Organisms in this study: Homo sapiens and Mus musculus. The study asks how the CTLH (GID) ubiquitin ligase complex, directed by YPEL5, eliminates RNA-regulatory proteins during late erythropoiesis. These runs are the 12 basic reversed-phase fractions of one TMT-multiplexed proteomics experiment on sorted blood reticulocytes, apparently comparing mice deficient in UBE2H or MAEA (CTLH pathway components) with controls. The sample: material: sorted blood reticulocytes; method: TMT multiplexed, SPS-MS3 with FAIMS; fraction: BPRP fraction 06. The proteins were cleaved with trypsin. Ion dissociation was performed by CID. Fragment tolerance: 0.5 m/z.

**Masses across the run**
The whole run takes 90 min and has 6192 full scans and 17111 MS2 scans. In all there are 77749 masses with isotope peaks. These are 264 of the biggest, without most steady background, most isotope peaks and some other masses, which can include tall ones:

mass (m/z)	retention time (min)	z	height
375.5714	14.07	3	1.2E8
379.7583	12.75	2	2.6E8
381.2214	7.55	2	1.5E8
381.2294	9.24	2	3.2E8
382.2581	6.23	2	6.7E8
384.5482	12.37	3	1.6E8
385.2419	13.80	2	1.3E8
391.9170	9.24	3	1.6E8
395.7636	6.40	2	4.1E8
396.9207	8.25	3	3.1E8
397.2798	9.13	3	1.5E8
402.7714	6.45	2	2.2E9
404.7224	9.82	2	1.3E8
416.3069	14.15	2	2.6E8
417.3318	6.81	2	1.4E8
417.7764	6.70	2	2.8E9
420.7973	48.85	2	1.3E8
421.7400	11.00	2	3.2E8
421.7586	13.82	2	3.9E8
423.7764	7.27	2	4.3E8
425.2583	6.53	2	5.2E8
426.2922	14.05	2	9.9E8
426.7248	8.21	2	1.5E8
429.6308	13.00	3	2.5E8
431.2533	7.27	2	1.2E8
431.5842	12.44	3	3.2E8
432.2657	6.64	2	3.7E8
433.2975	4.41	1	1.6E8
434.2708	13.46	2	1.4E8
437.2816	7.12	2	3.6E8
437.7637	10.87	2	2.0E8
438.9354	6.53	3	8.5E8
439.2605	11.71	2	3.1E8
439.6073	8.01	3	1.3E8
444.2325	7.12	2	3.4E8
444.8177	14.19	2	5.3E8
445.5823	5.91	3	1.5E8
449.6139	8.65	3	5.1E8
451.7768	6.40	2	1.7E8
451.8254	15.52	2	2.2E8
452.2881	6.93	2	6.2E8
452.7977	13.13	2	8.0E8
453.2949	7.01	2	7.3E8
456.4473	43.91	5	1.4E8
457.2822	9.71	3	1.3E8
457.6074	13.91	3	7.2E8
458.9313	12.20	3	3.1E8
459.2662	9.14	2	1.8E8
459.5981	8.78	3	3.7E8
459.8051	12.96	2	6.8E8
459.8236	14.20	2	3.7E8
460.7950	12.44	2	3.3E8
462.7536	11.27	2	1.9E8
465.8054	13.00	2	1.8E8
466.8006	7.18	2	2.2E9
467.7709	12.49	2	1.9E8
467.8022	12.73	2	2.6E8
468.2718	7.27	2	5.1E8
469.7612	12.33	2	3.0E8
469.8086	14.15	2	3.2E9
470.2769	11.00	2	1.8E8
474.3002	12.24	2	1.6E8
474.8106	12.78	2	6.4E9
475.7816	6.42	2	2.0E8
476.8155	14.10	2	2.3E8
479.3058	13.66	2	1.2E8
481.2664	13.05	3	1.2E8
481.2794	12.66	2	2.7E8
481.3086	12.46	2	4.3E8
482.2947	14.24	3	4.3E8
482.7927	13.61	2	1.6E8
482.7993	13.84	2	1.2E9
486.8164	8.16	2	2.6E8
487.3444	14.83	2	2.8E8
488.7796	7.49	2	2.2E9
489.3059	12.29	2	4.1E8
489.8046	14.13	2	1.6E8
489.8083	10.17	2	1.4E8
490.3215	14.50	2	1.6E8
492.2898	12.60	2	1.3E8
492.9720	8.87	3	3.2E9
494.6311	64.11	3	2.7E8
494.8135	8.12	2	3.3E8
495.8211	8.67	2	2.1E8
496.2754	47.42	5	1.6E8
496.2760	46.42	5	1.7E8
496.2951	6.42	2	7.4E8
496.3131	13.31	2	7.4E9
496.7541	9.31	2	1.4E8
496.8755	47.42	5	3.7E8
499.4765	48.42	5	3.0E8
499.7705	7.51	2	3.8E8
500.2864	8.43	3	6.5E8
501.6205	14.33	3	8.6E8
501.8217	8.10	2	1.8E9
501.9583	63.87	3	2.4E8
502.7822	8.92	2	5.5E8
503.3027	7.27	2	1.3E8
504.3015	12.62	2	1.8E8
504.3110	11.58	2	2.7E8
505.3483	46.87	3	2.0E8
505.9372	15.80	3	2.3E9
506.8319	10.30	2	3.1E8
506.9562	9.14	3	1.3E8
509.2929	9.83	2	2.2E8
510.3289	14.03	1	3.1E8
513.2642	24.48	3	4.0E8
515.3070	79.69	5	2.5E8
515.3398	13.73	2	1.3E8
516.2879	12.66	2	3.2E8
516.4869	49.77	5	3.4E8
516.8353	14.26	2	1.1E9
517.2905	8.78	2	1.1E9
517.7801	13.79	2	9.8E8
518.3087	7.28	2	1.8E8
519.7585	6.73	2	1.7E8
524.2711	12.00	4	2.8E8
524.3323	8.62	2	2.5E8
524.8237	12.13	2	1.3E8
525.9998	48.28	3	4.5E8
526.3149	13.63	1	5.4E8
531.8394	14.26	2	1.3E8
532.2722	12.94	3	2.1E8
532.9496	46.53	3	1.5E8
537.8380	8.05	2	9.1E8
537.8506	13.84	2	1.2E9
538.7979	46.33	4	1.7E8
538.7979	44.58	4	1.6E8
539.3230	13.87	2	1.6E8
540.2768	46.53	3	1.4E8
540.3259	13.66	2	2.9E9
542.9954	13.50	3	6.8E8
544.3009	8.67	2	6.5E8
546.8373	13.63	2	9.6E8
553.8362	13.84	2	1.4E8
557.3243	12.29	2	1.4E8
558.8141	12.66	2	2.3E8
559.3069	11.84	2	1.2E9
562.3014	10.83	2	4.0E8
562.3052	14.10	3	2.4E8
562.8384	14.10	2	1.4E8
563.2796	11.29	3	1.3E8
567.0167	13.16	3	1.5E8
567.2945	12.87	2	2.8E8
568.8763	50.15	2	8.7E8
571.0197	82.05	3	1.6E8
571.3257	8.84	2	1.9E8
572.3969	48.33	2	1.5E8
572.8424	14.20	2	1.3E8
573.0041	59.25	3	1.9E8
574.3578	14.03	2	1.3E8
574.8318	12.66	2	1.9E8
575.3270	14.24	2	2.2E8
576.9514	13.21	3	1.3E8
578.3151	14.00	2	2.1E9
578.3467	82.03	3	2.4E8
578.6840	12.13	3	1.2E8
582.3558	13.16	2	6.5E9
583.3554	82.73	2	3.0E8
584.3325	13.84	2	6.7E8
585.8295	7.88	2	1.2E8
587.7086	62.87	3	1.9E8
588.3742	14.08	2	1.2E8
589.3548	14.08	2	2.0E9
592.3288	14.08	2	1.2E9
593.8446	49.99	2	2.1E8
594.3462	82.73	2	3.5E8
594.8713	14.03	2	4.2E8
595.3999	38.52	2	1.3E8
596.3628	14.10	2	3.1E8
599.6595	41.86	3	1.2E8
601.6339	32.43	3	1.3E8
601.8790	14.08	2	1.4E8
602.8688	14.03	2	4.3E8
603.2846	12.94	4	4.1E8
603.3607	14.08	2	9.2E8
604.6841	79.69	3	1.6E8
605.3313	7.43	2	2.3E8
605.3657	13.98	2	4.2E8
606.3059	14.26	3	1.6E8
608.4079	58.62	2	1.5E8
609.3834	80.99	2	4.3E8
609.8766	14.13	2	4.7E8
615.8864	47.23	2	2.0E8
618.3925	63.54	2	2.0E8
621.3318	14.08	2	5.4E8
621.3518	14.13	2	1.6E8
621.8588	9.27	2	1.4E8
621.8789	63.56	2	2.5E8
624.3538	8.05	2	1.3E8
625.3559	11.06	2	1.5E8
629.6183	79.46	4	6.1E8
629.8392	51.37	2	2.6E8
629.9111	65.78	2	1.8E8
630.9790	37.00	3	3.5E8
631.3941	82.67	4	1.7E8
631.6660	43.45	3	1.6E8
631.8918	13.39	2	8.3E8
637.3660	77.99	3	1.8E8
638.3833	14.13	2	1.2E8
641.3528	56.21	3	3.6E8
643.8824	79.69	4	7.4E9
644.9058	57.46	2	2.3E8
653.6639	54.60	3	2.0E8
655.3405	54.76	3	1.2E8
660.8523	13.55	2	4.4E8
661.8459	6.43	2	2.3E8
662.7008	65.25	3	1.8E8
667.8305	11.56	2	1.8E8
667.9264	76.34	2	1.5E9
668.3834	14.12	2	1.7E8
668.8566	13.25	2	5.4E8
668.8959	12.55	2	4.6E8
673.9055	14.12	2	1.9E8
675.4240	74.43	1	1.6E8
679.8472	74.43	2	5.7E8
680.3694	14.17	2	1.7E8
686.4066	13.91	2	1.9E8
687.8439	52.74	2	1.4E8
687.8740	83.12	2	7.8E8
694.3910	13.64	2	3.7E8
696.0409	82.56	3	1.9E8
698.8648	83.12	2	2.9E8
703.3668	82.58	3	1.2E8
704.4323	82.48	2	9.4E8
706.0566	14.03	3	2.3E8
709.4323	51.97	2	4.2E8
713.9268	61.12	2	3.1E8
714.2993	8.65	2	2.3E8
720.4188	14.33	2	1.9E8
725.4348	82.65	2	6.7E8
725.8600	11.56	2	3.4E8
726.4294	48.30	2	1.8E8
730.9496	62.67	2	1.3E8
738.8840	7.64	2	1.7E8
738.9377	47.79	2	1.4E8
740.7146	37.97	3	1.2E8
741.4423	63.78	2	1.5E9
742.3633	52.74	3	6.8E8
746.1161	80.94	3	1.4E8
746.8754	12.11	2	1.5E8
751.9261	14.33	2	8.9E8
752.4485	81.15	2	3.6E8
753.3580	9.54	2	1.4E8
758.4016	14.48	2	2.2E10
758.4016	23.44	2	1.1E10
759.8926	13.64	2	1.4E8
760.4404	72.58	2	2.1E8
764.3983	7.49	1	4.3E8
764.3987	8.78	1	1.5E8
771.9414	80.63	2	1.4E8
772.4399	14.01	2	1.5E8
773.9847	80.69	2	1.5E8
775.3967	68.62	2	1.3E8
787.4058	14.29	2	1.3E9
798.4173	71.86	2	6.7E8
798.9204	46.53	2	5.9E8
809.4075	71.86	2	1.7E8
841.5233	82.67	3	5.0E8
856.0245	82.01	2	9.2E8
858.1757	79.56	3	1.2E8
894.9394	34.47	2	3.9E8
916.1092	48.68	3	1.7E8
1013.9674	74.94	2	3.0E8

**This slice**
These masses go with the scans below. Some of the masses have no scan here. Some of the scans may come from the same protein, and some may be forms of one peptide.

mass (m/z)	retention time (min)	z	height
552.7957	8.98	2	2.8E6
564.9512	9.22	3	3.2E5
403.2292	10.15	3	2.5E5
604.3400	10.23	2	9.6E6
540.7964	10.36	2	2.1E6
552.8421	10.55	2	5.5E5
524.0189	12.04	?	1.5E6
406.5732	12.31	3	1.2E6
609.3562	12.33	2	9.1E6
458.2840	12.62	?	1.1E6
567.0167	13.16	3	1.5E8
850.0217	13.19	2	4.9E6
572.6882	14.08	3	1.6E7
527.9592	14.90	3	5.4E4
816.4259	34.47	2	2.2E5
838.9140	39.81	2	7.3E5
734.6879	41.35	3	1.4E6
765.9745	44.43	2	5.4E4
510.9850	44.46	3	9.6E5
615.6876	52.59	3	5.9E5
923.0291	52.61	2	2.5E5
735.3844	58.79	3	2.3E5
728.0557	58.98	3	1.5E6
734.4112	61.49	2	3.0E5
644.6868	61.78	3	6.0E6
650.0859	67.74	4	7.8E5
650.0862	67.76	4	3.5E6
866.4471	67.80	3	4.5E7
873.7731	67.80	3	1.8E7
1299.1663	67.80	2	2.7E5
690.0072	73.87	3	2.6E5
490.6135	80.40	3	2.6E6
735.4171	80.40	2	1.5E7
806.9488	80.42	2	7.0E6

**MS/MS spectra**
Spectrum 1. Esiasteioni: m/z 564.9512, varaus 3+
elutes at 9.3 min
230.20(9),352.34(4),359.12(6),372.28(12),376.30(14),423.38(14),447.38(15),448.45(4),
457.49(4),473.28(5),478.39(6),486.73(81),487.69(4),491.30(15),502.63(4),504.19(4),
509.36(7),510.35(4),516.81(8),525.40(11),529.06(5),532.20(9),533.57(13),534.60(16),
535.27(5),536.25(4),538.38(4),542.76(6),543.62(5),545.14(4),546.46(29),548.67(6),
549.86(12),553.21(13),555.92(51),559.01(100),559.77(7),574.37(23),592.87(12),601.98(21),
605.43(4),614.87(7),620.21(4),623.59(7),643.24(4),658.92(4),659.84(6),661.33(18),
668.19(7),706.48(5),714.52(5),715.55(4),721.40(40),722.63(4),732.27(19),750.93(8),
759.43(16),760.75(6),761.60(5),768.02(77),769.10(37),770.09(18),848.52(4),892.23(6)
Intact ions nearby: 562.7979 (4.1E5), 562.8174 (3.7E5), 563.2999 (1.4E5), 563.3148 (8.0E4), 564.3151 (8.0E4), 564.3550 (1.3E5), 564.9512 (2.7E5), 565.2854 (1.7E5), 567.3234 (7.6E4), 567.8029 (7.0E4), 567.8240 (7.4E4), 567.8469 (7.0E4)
Interpreted peaks: 376.30 y1, 447.38 y2, 546.46 y3, 486.73 y6(2+), 592.87 y8(2+), 372.28 b2, 509.36 b3, 721.40 b5, 516.81 b7(2+), 574.37 b8(2+), 491.30 b3-H2O, 661.33 y9(2+) or y4, 559.01 prec-H2O(3+), 448.45 y2 isotope
Candidate: [+229.1629]-AAHPDC[+57.0215]EDVAK[+229.1629] + a sodium ion in place of a proton (+21.982 Da) (site open)
Estimated confidence: 90%

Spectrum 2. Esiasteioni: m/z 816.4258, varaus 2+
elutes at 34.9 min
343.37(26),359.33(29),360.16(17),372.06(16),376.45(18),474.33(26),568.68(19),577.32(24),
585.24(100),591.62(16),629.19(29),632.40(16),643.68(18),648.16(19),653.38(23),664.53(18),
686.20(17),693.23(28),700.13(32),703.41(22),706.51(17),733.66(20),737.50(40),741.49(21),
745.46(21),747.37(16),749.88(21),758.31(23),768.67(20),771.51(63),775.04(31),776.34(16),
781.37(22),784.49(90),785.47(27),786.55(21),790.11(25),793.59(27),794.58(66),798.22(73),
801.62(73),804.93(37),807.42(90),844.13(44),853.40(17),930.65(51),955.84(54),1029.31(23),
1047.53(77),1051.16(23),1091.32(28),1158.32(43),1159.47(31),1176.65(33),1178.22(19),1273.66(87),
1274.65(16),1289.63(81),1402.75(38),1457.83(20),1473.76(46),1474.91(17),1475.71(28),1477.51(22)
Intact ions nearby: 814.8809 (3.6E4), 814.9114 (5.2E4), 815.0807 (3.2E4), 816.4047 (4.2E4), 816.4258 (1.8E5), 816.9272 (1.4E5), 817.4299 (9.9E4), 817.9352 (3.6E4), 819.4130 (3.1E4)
Interpreted peaks: 359.33 y3, 474.33 y4, 747.37 y7, 1047.53 y10, 1176.65 y11, 1289.63 y12, 343.37 b1, 771.51 b5, 1273.66 b10, 1457.83 b12, 807.42 prec-H2O(2+), 1274.65 b10 isotope
Candidate: [+229.1629]-LIEGENSGEDALR
Estimated confidence: 99%

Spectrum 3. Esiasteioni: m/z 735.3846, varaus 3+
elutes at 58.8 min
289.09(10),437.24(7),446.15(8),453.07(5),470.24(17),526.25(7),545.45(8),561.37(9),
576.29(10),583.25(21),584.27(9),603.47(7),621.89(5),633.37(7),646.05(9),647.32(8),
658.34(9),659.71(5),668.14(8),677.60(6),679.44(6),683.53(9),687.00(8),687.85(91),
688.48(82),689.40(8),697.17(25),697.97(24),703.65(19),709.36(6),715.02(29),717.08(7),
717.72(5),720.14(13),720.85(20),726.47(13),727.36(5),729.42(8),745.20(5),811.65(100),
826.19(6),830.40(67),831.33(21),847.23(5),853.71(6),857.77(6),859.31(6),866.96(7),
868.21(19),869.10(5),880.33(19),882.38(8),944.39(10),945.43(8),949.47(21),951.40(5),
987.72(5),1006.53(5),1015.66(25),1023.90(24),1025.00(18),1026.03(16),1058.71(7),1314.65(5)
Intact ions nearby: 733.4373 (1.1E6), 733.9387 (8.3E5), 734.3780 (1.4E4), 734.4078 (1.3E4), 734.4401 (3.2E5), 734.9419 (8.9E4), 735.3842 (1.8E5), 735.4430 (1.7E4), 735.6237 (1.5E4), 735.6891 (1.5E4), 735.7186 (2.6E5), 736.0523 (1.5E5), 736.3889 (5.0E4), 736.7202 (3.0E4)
Interpreted peaks: -
Candidate: no peptide assigned

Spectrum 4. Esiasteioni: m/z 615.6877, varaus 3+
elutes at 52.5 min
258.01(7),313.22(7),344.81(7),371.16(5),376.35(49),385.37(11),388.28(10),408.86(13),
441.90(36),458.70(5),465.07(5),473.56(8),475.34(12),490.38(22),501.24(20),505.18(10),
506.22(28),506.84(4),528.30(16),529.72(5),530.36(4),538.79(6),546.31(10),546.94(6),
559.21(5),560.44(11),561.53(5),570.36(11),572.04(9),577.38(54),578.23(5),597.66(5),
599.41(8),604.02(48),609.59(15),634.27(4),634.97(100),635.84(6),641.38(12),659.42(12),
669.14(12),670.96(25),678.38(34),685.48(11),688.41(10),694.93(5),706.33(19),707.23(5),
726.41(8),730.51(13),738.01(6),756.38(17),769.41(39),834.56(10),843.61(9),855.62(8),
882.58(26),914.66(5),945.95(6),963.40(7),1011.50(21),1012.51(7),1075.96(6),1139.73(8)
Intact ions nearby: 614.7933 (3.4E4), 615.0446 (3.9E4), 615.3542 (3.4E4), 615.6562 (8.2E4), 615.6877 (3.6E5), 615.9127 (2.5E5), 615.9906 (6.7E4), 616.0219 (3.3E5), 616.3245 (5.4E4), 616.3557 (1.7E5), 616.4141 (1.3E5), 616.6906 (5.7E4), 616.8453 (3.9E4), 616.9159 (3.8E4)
Interpreted peaks: 376.35 y1, 490.38 y2, 577.38 y3, 706.33 y4, 834.56 y5, 963.40 y6, 538.79 y7(2+), 659.42 y9(2+), 694.93 y10(2+), 528.30 b3, 641.38 b4, 769.41 b5, 385.37 b5(2+), 882.58 b6, 441.90 b6(2+), 1011.50 b7, 506.22 b7(2+), 1139.73 b8, 570.36 b8(2+), 634.97 b9(2+), 678.38 b10(2+), 688.41 y4-H2O, 529.72 y7-H2O(2+), 726.41 b11-H2O(2+), 578.23 y3 isotope, 707.23 y4 isotope, 1012.51 b7 isotope
Candidate: [+229.1629]-NLALQLEQESNK[+229.1629]
Estimated confidence: 99%

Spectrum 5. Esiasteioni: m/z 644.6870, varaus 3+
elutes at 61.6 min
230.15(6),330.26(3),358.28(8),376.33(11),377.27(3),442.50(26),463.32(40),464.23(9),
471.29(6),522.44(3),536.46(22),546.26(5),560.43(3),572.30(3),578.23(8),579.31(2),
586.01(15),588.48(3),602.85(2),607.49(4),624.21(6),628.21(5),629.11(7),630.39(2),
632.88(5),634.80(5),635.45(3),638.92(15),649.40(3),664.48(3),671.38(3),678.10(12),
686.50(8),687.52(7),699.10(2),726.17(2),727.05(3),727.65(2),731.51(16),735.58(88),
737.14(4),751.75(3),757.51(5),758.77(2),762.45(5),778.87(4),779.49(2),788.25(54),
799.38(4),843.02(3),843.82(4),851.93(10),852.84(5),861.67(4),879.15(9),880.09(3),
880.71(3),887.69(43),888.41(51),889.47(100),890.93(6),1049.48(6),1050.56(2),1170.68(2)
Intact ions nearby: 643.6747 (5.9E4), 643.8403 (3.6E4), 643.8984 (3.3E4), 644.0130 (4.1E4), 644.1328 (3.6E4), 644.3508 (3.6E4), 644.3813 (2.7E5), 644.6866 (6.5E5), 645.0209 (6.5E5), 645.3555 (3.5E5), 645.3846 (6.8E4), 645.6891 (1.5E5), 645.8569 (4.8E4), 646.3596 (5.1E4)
Interpreted peaks: 376.33 y1, 463.32 y2, 578.23 y3, 649.40 y4, 762.45 y5, 861.67 y6, 588.48 y8(2+), 731.51 y11(2+), 788.25 y12(2+), 471.29 b2, 686.50 b4, 757.51 b5, 536.46 b7(2+), 1170.68 b8, 586.01 b8(2+), 678.10 b10(2+), 735.58 b11(2+), 560.43 y3-H2O, 330.26 a1, 638.92 prec-H2O(3+), 377.27 y1 isotope, 464.23 y2 isotope
Candidate: [+229.1629]-QISQAYEVLADSK[+229.1629] with a sodium ion in place of a proton (+21.982 Da) (unlocalised)
Estimated confidence: 90%

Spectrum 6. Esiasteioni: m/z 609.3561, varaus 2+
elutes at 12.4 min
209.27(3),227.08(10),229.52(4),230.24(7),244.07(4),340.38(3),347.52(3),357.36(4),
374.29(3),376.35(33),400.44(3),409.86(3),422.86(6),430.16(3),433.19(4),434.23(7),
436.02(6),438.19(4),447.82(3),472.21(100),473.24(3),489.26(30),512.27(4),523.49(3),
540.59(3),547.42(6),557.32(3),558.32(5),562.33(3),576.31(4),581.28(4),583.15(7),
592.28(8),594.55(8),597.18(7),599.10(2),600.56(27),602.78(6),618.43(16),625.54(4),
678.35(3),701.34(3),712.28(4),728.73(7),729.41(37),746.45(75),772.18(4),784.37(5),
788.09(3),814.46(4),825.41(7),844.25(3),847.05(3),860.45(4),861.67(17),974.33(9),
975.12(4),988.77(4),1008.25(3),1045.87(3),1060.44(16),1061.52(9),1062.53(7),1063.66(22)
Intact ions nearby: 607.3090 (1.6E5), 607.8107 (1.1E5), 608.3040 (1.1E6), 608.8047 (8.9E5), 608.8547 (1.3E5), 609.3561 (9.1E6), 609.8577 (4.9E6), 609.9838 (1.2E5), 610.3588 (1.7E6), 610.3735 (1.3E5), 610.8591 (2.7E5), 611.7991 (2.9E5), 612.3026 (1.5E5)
Interpreted peaks: 376.35 y1, 489.26 y2, 618.43 y3, 746.45 y4, 861.67 y5, 974.33 y6, 244.07 b2, 357.36 b3, 472.21 b4, 729.41 b6, 227.08 b2-NH3, 712.28 b6-NH3, 825.41 b7-NH3, 473.24 b4 isotope
Candidate: SRLDQELK[+229.1629]
Estimated confidence: 99%

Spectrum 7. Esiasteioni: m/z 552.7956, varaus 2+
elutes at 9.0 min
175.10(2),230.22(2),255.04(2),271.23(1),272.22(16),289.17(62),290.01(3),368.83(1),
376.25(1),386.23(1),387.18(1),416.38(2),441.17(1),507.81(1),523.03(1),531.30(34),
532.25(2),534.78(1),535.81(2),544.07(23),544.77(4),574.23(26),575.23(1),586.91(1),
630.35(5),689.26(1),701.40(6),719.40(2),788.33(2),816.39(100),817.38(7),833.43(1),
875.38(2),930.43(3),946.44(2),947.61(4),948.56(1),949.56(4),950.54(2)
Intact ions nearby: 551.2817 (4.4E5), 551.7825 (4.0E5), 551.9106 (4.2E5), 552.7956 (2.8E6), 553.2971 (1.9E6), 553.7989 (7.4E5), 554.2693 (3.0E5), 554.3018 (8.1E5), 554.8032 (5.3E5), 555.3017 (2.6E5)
Interpreted peaks: 175.10 y1, 574.23 y5, 531.30 b3, 630.35 b4, 701.40 b5, 816.39 b6, 930.43 b7, 272.22 y2-NH3, 289.17 y2 or a1, 544.07 prec-H2O(2+), 532.25 b3 isotope, 575.23 y5 isotope, 817.38 b6 isotope
Candidate: [+229.1629]-SVDVADNR
Estimated confidence: 99%

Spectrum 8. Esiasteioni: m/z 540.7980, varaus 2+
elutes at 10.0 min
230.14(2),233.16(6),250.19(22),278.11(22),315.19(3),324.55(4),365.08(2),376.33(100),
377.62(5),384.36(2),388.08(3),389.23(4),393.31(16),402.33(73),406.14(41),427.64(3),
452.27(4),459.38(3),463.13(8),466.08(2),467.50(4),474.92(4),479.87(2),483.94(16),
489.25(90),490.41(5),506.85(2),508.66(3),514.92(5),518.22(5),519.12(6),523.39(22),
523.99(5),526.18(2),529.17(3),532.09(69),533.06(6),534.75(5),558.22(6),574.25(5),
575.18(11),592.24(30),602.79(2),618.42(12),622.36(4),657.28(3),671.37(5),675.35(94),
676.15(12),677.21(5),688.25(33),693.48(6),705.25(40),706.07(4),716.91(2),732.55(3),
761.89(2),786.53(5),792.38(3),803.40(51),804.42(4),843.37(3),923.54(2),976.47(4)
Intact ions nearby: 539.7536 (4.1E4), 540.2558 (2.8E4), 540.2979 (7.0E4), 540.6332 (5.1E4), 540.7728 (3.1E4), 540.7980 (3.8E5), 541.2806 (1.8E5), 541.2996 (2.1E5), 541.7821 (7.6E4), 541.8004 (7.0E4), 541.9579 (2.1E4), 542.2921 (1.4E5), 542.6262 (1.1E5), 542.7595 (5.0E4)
Interpreted peaks: 376.33 y1, 489.25 y2, 618.42 y3, 675.35 y4, 803.40 y5, 402.33 y5(2+), 483.94 y6(2+), 278.11 b2, 406.14 b3, 463.13 b4, 592.24 b5, 705.25 b6, 657.28 y4-H2O, 393.31 y5-H2O(2+), 388.08 b3-H2O, 389.23 b3-NH3, 574.25 b5-H2O, 575.18 b5-NH3, 688.25 b6-NH3, 250.19 a2, 532.09 prec-H2O(2+), 490.41 y2 isotope, 706.07 b6 isotope, 804.42 y5 isotope
Candidate: NYQGELK[+229.1629]
Estimated confidence: 99%

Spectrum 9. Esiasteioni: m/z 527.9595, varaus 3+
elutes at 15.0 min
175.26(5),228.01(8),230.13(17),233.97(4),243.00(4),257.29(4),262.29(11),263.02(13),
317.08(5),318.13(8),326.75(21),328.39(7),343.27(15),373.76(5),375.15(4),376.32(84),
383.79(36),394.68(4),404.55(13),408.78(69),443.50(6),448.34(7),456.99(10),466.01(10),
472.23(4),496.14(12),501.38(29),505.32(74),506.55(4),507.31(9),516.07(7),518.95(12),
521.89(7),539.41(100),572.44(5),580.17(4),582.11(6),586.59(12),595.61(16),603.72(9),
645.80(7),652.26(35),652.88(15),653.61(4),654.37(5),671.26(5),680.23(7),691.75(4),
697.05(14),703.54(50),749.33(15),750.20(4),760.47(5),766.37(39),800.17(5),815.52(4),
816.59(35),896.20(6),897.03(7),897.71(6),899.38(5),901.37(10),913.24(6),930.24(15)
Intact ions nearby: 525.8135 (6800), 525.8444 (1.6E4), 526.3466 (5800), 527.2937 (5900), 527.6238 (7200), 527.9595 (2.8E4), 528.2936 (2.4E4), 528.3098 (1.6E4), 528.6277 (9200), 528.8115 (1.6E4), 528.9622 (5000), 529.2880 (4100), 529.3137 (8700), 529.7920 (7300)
Interpreted peaks: 376.32 y1, 505.32 y2, 652.26 y3, 326.75 y3(2+), 766.37 y4, 383.79 y4(2+), 317.08 b1, 703.54 b6, 816.59 b7, 408.78 b7(2+), 466.01 b8(2+), 539.41 b9(2+), 603.72 b10(2+), 749.33 y4-NH3, 343.27 b6-H2O(2+), 456.99 b8-H2O(2+), 750.20 y4-NH3 isotope
Candidate: [+229.1629]-SGGNTGINFEK[+229.1629]
Estimated confidence: 99%

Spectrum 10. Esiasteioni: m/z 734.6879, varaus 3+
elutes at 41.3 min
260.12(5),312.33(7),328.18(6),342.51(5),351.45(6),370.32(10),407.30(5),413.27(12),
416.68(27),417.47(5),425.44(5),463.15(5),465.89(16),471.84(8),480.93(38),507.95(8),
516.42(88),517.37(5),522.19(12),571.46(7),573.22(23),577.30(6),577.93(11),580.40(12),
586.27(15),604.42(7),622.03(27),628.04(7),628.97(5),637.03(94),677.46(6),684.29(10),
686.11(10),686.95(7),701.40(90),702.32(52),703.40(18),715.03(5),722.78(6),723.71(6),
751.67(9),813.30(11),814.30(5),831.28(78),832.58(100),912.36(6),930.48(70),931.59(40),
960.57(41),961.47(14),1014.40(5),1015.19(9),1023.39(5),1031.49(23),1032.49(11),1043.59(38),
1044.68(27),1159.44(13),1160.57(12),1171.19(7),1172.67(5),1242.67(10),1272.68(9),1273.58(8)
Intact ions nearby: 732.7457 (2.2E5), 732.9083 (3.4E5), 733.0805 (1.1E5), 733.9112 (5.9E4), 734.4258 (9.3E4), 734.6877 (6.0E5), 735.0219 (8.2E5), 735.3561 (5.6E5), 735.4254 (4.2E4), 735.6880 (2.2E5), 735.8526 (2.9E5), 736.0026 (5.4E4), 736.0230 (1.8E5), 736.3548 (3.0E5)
Interpreted peaks: 312.33 y2, 413.27 y3, 573.22 y4, 831.28 y6, 930.48 y7, 465.89 y7(2+), 1043.59 y8, 522.19 y8(2+), 1242.67 y10, 622.03 y10(2+), 686.11 y11(2+), 751.67 y12(2+), 701.40 b4, 832.58 b5, 960.57 b6, 480.93 b6(2+), 1031.49 b7, 516.42 b7(2+), 1159.44 b8, 580.40 b8(2+), 1272.68 b9, 637.03 b9(2+), 813.30 y6-H2O, 912.36 y7-H2O, 577.30 y9-H2O(2+), 571.46 b8-H2O(2+), 628.04 b9-H2O(2+), 586.27 y9(2+) or b3, 684.29 y5-H2O or b4-NH3, 931.59 y7 isotope, 961.47 b6 isotope, 1032.49 b7 isotope, 1044.68 y8 isotope, 1160.57 b8 isotope, 1273.58 b9 isotope
Candidate: [+229.1629]-ELNDMQAQLVEEC[+57.0215]THR
Estimated confidence: 99%

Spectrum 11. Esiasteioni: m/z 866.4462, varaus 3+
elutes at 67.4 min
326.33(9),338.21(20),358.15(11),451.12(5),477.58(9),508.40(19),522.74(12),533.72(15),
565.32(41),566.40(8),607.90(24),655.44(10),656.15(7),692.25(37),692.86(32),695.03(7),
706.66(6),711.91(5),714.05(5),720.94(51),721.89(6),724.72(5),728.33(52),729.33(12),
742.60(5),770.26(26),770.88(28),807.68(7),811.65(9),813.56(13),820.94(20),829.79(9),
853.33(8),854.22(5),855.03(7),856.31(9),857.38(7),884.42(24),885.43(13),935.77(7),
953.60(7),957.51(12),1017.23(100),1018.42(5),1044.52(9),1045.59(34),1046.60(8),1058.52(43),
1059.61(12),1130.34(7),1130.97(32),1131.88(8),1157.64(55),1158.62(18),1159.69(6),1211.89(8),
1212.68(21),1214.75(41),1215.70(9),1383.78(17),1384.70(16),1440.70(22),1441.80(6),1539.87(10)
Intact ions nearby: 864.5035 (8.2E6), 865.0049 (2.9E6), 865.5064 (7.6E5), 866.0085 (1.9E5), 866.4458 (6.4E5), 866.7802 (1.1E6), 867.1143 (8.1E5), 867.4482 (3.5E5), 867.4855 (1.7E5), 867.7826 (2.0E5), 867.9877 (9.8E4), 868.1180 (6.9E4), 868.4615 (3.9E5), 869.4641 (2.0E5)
Interpreted peaks: 338.21 y2, 451.12 y3, 508.40 y4, 565.32 y5, 728.33 y6, 856.31 y7, 957.51 y8, 1058.52 y9, 1383.78 y12, 692.25 y12(2+), 358.15 b1, 655.44 b4, 742.60 b5, 813.56 b6, 1044.52 b8, 1214.75 b10, 607.90 b10(2+), 1539.87 b13, 770.88 b13(2+), 820.94 b14(2+), 935.77 b16(2+), 1017.23 b17(2+), 1045.59 b18(2+), 1130.97 b20(2+), 720.94 y13(2+) or b12(2+), 1157.64 y10 or b9, 1440.70 y13 or b12, 566.40 y5 isotope, 729.33 y6 isotope, 1059.61 y9 isotope, 1215.70 b10 isotope, 1384.70 y12 isotope
Candidate: [+229.1629]-QPSLSAAC[+57.0215]LGPEVTTQYGGLYR
Estimated confidence: 99%

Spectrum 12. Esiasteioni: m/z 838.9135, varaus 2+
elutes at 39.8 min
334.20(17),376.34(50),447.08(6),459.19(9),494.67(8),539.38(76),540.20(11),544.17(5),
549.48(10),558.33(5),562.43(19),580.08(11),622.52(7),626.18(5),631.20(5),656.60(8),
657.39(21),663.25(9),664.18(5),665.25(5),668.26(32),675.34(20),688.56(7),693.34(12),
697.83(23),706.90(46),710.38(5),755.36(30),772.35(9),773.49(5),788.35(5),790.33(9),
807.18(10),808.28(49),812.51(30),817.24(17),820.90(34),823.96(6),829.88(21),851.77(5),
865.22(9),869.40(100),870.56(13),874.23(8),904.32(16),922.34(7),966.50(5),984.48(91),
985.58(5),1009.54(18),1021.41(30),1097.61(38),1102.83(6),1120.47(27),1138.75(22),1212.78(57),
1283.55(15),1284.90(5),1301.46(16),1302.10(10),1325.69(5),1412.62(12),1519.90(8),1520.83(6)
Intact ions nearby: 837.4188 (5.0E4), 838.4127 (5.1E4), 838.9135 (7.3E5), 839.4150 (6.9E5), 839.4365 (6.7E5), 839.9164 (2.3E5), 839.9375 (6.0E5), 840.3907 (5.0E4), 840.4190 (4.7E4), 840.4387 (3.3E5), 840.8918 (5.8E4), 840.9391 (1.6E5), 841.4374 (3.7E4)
Interpreted peaks: 376.34 y1, 539.38 y2, 668.26 y3, 755.36 y4, 812.51 y5, 869.40 y6, 984.48 y7, 1097.61 y8, 549.48 y8(2+), 1212.78 y9, 1325.69 y10, 663.25 y10(2+), 1412.62 y11, 706.90 y11(2+), 788.35 y12(2+), 580.08 b5, 693.34 b6, 808.28 b7, 865.22 b8, 922.34 b9, 1009.54 b10, 1138.75 b11, 1301.46 b12, 966.50 y7-H2O, 334.20 b3-H2O, 447.08 b4-H2O, 562.43 b5-H2O, 675.34 b6-H2O, 790.33 b7-H2O, 904.32 b9-H2O, 1120.47 b11-H2O, 1283.55 b12-H2O, 829.88 prec-H2O(2+), 540.20 y2 isotope, 870.56 y6 isotope, 985.58 y7 isotope
Candidate: TYSLDLDGGSEYK[+229.1629]
Estimated confidence: 99%

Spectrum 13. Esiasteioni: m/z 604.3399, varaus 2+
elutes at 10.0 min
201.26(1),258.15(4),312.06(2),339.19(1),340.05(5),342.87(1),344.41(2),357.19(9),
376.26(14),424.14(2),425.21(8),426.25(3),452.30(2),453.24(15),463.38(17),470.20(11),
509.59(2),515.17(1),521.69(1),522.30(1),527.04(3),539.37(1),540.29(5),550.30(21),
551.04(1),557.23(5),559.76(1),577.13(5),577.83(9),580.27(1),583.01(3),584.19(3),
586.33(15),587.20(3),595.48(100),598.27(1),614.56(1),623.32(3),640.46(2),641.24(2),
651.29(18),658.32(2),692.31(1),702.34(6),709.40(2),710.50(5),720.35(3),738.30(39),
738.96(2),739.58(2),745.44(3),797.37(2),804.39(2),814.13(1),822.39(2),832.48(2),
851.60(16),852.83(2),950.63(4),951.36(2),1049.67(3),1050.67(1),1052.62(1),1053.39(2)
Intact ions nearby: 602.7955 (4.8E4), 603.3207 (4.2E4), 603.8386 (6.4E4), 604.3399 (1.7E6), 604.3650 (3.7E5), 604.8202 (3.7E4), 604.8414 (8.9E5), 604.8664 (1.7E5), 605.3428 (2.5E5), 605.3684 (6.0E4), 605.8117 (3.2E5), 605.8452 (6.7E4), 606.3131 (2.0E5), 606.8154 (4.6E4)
Interpreted peaks: 376.26 y1, 463.38 y2, 550.30 y3, 651.29 y4, 738.30 y5, 851.60 y6, 950.63 y7, 258.15 b2, 357.19 b3, 470.20 b4, 557.23 b5, 745.44 b7, 832.48 b8, 720.35 y5-H2O, 340.05 b3-NH3, 453.24 b4-NH3, 641.24 b6-NH3, 595.48 prec-H2O(2+)
Candidate: QEVISTSSK[+229.1629]
Estimated confidence: 99%

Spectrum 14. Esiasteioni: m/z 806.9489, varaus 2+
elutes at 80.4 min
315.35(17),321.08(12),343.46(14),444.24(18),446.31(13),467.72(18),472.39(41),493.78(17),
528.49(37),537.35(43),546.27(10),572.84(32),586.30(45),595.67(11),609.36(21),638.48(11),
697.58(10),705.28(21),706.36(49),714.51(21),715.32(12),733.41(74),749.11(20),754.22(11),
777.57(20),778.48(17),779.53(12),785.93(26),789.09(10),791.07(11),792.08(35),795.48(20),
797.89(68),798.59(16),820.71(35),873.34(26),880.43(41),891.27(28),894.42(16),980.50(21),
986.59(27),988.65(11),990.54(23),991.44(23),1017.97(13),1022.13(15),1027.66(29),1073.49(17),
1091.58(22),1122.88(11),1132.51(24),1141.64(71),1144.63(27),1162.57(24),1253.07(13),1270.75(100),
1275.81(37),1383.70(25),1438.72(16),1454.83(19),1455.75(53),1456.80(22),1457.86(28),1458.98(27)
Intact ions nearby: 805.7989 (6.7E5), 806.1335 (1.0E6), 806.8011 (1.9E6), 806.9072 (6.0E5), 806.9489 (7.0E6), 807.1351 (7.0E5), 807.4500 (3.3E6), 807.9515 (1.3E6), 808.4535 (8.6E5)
Interpreted peaks: 609.36 y5, 880.43 y8, 1027.66 y9, 1141.64 y10, 1270.75 y11, 343.46 b1, 472.39 b2, 586.30 b3, 733.41 b4, 1091.58 b8, 1162.57 b9, 1275.81 b10, 1438.72 b11, 321.08 y2-NH3, 873.34 b6-H2O, 986.59 b7-H2O, 1073.49 b8-H2O, 1144.63 b9-H2O, 315.35 a1, 444.24 a2, 705.28 a4 or y6-NH3, 797.89 prec-H2O(2+)
Candidate: [+229.1629]-LENFASLSALYR
Estimated confidence: 99%

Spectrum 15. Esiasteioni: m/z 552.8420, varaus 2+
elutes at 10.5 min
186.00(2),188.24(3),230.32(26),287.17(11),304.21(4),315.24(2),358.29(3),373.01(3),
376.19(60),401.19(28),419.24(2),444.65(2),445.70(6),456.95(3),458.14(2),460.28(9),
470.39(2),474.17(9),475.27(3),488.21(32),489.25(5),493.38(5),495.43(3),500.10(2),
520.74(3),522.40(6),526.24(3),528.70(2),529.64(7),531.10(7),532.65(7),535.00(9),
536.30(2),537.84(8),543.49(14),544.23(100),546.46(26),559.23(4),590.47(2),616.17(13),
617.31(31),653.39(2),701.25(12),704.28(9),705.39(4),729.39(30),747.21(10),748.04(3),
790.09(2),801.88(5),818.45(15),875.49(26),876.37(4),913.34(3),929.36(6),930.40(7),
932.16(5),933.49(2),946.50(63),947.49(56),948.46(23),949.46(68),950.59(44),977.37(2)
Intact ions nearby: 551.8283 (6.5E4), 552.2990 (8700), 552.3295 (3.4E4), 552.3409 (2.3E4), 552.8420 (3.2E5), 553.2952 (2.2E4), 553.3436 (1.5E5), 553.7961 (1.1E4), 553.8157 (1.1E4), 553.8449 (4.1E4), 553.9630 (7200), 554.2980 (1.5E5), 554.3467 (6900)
Interpreted peaks: 376.19 y1, 546.46 y3, 617.31 y4, 704.28 y5, 818.45 y6, 287.17 b1, 401.19 b2, 488.21 b3, 559.23 b4, 616.17 b5, 729.39 b6, 358.29 y1-H2O, 460.28 a3, 544.23 prec-H2O(2+), 705.39 y5 isotope
Candidate: [+229.1629]-GNSAGIK[+229.1629]
Estimated confidence: 99%

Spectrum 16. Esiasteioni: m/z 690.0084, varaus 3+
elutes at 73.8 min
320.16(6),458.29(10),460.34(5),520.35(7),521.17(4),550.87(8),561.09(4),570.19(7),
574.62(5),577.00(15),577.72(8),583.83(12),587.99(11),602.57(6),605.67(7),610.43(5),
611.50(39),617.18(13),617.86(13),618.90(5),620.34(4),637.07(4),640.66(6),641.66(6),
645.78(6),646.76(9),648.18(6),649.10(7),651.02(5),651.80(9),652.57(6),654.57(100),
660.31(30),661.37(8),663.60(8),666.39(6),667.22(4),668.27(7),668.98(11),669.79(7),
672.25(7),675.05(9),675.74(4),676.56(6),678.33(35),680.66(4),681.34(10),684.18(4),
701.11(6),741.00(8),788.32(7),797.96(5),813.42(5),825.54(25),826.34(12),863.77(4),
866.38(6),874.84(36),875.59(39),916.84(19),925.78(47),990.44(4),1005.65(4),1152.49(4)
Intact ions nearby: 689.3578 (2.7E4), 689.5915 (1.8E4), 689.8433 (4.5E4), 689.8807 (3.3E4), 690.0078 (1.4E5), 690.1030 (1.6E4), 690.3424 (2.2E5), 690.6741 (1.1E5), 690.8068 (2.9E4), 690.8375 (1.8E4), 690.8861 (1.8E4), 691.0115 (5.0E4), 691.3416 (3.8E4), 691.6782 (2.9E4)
Interpreted peaks: 320.16 y3, 570.19 y5, 788.32 y7, 458.29 b2, 668.27 b4, 577.00 b8(2+), 825.54 b12(2+), 874.84 b13(2+), 925.78 b14(2+), 741.00 b11-H2O(2+)
Candidate: [+229.1629]-EVPLENQLQSMEVTEA, carrying a sodium ion in place of a proton (+21.982 Da) at an undetermined site
Estimated confidence: 40%

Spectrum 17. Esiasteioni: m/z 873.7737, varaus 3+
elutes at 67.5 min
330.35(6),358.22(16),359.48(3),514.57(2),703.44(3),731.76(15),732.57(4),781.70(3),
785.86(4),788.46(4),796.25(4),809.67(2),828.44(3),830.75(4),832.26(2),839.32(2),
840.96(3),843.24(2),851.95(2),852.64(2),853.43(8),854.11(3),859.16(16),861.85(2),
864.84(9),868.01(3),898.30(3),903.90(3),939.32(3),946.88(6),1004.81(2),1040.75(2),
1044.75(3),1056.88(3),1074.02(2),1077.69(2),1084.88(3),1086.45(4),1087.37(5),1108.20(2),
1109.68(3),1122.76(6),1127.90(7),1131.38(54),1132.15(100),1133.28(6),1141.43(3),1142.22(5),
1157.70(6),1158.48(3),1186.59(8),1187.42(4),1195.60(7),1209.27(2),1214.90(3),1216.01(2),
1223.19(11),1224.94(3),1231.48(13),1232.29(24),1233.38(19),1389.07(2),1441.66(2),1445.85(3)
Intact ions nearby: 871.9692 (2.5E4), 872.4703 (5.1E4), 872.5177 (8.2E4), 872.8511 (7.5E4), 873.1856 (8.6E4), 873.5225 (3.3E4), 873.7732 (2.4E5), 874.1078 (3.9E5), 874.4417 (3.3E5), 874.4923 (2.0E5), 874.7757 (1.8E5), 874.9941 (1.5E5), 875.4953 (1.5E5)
Interpreted peaks: 703.44 y12(2+), 788.46 y14(2+), 903.90 y16(2+), 1131.38 y21(2+), 358.22 b1, 1044.75 b8, 781.70 b13(2+), 1223.19 b21(2+), 330.35 a1, 731.76 y13(2+) or b12(2+)
Candidate: [+229.1629]-QPSLSAAC[+57.0215]LGPEVTTQYGGLYR plus a sodium ion in place of a proton (+21.982 Da), site not determined
Estimated confidence: 40%

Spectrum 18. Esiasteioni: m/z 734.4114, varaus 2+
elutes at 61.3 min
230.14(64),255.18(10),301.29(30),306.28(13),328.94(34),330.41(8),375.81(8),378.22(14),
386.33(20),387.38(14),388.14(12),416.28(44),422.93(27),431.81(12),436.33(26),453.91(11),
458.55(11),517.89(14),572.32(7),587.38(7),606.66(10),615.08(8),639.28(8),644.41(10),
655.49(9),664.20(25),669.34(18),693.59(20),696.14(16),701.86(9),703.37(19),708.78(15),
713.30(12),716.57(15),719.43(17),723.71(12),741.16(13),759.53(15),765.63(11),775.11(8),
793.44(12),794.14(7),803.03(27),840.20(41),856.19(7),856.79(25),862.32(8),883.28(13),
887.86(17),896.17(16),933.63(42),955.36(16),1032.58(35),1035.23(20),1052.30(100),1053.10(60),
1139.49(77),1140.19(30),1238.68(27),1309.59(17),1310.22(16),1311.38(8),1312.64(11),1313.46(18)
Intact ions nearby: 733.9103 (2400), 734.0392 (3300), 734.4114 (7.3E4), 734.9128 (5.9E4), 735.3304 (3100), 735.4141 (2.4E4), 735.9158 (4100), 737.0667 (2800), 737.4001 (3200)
Interpreted peaks: 436.33 y4, 693.59 y7, 955.36 y9, 1052.30 y10, 1139.49 y11, 416.28 b2, 862.32 b6, 933.63 b7, 1032.58 b8, 301.29 a1
Candidate: [+229.1629]-VSPVYSAVFGGR
Estimated confidence: 99%

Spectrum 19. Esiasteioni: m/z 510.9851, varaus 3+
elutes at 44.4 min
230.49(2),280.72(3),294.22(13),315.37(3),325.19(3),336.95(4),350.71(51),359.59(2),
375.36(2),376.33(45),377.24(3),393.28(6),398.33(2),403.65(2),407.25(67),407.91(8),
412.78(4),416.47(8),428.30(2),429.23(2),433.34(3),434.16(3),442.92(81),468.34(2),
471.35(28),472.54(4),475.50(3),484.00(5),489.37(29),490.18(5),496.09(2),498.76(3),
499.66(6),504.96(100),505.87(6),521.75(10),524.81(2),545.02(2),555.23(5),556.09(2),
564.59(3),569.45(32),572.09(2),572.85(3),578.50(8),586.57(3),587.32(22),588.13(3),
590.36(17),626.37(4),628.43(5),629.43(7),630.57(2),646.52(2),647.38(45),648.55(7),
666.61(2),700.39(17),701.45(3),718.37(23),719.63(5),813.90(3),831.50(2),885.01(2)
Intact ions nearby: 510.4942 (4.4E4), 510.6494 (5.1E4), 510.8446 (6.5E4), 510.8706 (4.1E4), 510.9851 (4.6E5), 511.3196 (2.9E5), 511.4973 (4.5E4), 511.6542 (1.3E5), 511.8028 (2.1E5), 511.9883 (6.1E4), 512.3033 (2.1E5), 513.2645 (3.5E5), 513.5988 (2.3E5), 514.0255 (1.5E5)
Interpreted peaks: 376.33 y1, 489.37 y2, 590.36 y3, 647.38 y4, 718.37 y5, 831.50 y6, 416.47 y6(2+), 393.28 b1, 587.32 b3, 294.22 b3(2+), 700.39 b4, 350.71 b4(2+), 407.25 b5(2+), 442.92 b6(2+), 521.75 b8(2+), 578.50 b9(2+), 629.43 y4-H2O, 471.35 b7(2+) or y2-H2O, 504.96 prec-H2O(3+), 377.24 y1 isotope, 490.18 y2 isotope, 588.13 b3 isotope, 630.57 y4-H2O isotope, 648.55 y4 isotope
Candidate: [+229.1629]-YGHILAGTIK[+229.1629]
Estimated confidence: 99%

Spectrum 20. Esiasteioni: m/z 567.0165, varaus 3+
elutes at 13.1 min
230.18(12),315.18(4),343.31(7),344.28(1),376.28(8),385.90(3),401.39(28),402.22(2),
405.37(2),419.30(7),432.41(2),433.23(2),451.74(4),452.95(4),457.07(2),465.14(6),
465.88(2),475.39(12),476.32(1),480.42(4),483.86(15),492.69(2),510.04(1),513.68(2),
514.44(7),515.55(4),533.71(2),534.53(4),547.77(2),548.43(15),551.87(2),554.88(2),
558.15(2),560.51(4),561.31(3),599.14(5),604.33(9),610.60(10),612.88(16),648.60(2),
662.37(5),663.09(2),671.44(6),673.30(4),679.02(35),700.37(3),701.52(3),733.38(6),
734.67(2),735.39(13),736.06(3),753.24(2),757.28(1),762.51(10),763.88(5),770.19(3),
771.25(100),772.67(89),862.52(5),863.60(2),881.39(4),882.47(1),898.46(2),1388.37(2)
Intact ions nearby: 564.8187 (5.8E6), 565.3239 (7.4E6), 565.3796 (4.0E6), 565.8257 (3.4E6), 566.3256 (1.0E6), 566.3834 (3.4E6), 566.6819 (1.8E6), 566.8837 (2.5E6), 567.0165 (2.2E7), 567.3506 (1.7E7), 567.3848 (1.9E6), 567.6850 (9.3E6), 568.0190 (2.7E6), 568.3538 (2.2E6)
Interpreted peaks: 376.28 y1, 475.39 y2, 604.33 y3, 733.38 y4, 862.52 y5, 610.60 y6(2+), 679.02 y7(2+), 343.31 b1, 480.42 b2, 419.30 b3(2+), 483.86 b4(2+), 548.43 b5(2+), 612.88 b6(2+), 662.37 b7(2+), 401.39 y6-H2O(3+), 476.32 y2 isotope, 863.60 y5 isotope
Candidate: [+229.1629]-LHK[+229.1629]EEEVK[+229.1629]
Estimated confidence: 99%

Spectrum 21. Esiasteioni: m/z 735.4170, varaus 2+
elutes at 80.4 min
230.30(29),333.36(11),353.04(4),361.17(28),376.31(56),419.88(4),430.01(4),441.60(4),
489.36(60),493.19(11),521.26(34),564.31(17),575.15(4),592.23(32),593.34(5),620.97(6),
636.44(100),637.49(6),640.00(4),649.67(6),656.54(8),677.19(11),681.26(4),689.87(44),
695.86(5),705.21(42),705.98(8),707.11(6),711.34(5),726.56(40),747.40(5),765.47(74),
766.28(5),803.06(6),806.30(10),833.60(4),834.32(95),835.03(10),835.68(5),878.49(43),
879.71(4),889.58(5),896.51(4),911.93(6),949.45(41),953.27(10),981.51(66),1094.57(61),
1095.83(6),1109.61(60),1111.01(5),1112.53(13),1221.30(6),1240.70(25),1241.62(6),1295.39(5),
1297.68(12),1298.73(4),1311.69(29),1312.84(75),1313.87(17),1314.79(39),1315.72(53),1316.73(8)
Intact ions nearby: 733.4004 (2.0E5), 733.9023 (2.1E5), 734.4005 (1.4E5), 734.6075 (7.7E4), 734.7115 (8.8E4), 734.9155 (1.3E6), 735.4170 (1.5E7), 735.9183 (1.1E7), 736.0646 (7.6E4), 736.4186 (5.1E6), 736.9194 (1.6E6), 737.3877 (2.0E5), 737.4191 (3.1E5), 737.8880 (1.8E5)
Interpreted peaks: 376.31 y1, 489.36 y2, 636.44 y3, 765.47 y4, 878.49 y5, 949.45 y6, 1109.61 y7, 361.17 b1, 521.26 b2, 592.23 b3, 705.21 b4, 834.32 b5, 981.51 b6, 1094.57 b7, 747.40 y4-H2O, 493.19 a2, 564.31 a3, 806.30 a5, 726.56 prec-H2O(2+), 593.34 b3 isotope, 637.49 y3 isotope, 766.28 y4 isotope
Candidate: [+229.1629]-MC[+57.0215]ALEFLK[+229.1629]
Estimated confidence: 99%

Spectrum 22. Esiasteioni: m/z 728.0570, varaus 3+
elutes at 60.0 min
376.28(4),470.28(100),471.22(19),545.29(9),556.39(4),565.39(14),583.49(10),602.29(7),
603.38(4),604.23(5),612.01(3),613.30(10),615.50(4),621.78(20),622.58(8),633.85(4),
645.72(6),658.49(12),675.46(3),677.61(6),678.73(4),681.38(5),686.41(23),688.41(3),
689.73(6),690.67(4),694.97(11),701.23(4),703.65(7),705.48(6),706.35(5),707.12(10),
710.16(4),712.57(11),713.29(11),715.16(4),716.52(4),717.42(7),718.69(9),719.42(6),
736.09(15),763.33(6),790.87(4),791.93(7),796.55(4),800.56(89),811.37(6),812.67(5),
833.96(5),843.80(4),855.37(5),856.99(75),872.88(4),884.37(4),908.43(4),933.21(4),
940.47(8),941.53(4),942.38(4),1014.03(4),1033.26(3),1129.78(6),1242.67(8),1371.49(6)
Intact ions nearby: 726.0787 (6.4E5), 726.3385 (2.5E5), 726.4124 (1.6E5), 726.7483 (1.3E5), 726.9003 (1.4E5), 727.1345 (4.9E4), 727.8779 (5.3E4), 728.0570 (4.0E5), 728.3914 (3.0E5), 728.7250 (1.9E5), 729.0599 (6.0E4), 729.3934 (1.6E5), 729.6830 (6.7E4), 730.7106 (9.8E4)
Interpreted peaks: 470.28 y4, 583.49 y5, 712.57 y6, 811.37 y7, 940.47 y8, 545.29 b3, 658.49 b4, 1242.67 b10, 621.78 b10(2+), 686.41 b11(2+), 736.09 b12(2+), 800.56 b13(2+), 856.99 b14(2+), 565.39 b9(2+) or y5-H2O, 613.30 b10-H2O(2+) or b10-NH3(2+), 471.22 y4 isotope, 941.53 y8 isotope
Candidate: [+229.1629]-SEVIGDGNQIEVEIPPTR
Estimated confidence: 99%

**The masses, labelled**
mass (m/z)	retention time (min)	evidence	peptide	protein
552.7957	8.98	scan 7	[+229.1629]-SVDVADNR	Asb3
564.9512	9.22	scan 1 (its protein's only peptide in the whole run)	[+229.1629]-AAHPDC[+57.0215]EDVAK[+229.1629], carrying a sodium ion in place of a proton (+21.982 Da) at an undetermined site	Armc6 (rests on one peptide)
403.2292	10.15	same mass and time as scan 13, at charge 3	QEVISTSSK[+229.1629]	Rack1
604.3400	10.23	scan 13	QEVISTSSK[+229.1629]	Rack1
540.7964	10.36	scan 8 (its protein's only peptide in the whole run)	NYQGELK[+229.1629]	Gfm1 (rests on one peptide)
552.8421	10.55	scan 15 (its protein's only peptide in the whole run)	[+229.1629]-GNSAGIK[+229.1629]	Pdzd8 (rests on one peptide)
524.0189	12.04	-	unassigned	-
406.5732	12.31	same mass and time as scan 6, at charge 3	SRLDQELK[+229.1629]	Rps9
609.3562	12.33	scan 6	SRLDQELK[+229.1629]	Rps9
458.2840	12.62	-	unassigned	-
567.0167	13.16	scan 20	[+229.1629]-LHK[+229.1629]EEEVK[+229.1629]	Iars1
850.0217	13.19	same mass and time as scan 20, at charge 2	[+229.1629]-LHK[+229.1629]EEEVK[+229.1629]	Iars1
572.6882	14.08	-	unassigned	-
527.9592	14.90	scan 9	[+229.1629]-SGGNTGINFEK[+229.1629]	Ddx3x (or a close relative)
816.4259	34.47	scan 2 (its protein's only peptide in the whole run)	[+229.1629]-LIEGENSGEDALR	Rsad2 (rests on one peptide)
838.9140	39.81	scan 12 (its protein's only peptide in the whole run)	TYSLDLDGGSEYK[+229.1629]	Ftsj1 (rests on one peptide)
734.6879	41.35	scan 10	[+229.1629]-ELNDMQAQLVEEC[+57.0215]THR	Rock1
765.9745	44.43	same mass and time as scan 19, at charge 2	[+229.1629]-YGHILAGTIK[+229.1629]	Iars1
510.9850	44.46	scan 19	[+229.1629]-YGHILAGTIK[+229.1629]	Iars1
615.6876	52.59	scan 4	[+229.1629]-NLALQLEQESNK[+229.1629]	Rock1
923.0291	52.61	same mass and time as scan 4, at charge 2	[+229.1629]-NLALQLEQESNK[+229.1629]	Rock1
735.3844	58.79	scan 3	unassigned	-
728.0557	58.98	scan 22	[+229.1629]-SEVIGDGNQIEVEIPPTR	Farsb
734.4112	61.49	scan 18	[+229.1629]-VSPVYSAVFGGR	Asb3
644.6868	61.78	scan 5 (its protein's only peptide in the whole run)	[+229.1629]-QISQAYEVLADSK[+229.1629], carrying a sodium ion in place of a proton (+21.982 Da) at an undetermined site	Dnaja1 (rests on one peptide)
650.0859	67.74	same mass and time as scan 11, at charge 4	[+229.1629]-QPSLSAAC[+57.0215]LGPEVTTQYGGLYR	Apeh
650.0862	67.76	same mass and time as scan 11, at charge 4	[+229.1629]-QPSLSAAC[+57.0215]LGPEVTTQYGGLYR	Apeh
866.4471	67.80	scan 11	[+229.1629]-QPSLSAAC[+57.0215]LGPEVTTQYGGLYR	Apeh
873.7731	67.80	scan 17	[+229.1629]-QPSLSAAC[+57.0215]LGPEVTTQYGGLYR + a sodium ion in place of a proton (+21.982 Da) (site open) (only a guess)	Apeh, if the peptide is right
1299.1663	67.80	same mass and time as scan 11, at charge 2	[+229.1629]-QPSLSAAC[+57.0215]LGPEVTTQYGGLYR	Apeh
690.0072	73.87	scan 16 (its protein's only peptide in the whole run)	[+229.1629]-EVPLENQLQSMEVTEA, carrying a sodium ion in place of a proton (+21.982 Da) at an undetermined site (only a guess)	Sars1, if the peptide is right (rests on one peptide)
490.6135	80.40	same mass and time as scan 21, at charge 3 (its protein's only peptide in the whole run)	[+229.1629]-MC[+57.0215]ALEFLK[+229.1629]	Slfn14 (rests on one peptide)
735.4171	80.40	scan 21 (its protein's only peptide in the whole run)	[+229.1629]-MC[+57.0215]ALEFLK[+229.1629]	Slfn14 (rests on one peptide)
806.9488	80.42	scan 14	[+229.1629]-LENFASLSALYR	Nudt19

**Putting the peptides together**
- Scans 4 and 10: 2 peptides of Rho-associated protein kinase 1 (Rock1, P70335). These scans cover residues 771-782 and 1058-1073 of its 1354 residues.
- Scans 7 and 18: 2 peptides of Ankyrin repeat and SOCS box protein 3 (Asb3, Q9WV72). These scans cover residues 35-42 and 281-292 of its 525 residues.
- Scans 19 and 20: 2 peptides of Isoleucine--tRNA ligase, cytoplasmic (Iars1, Q8BU30). These scans cover residues 56-65 and 670-677 of its 1262 residues.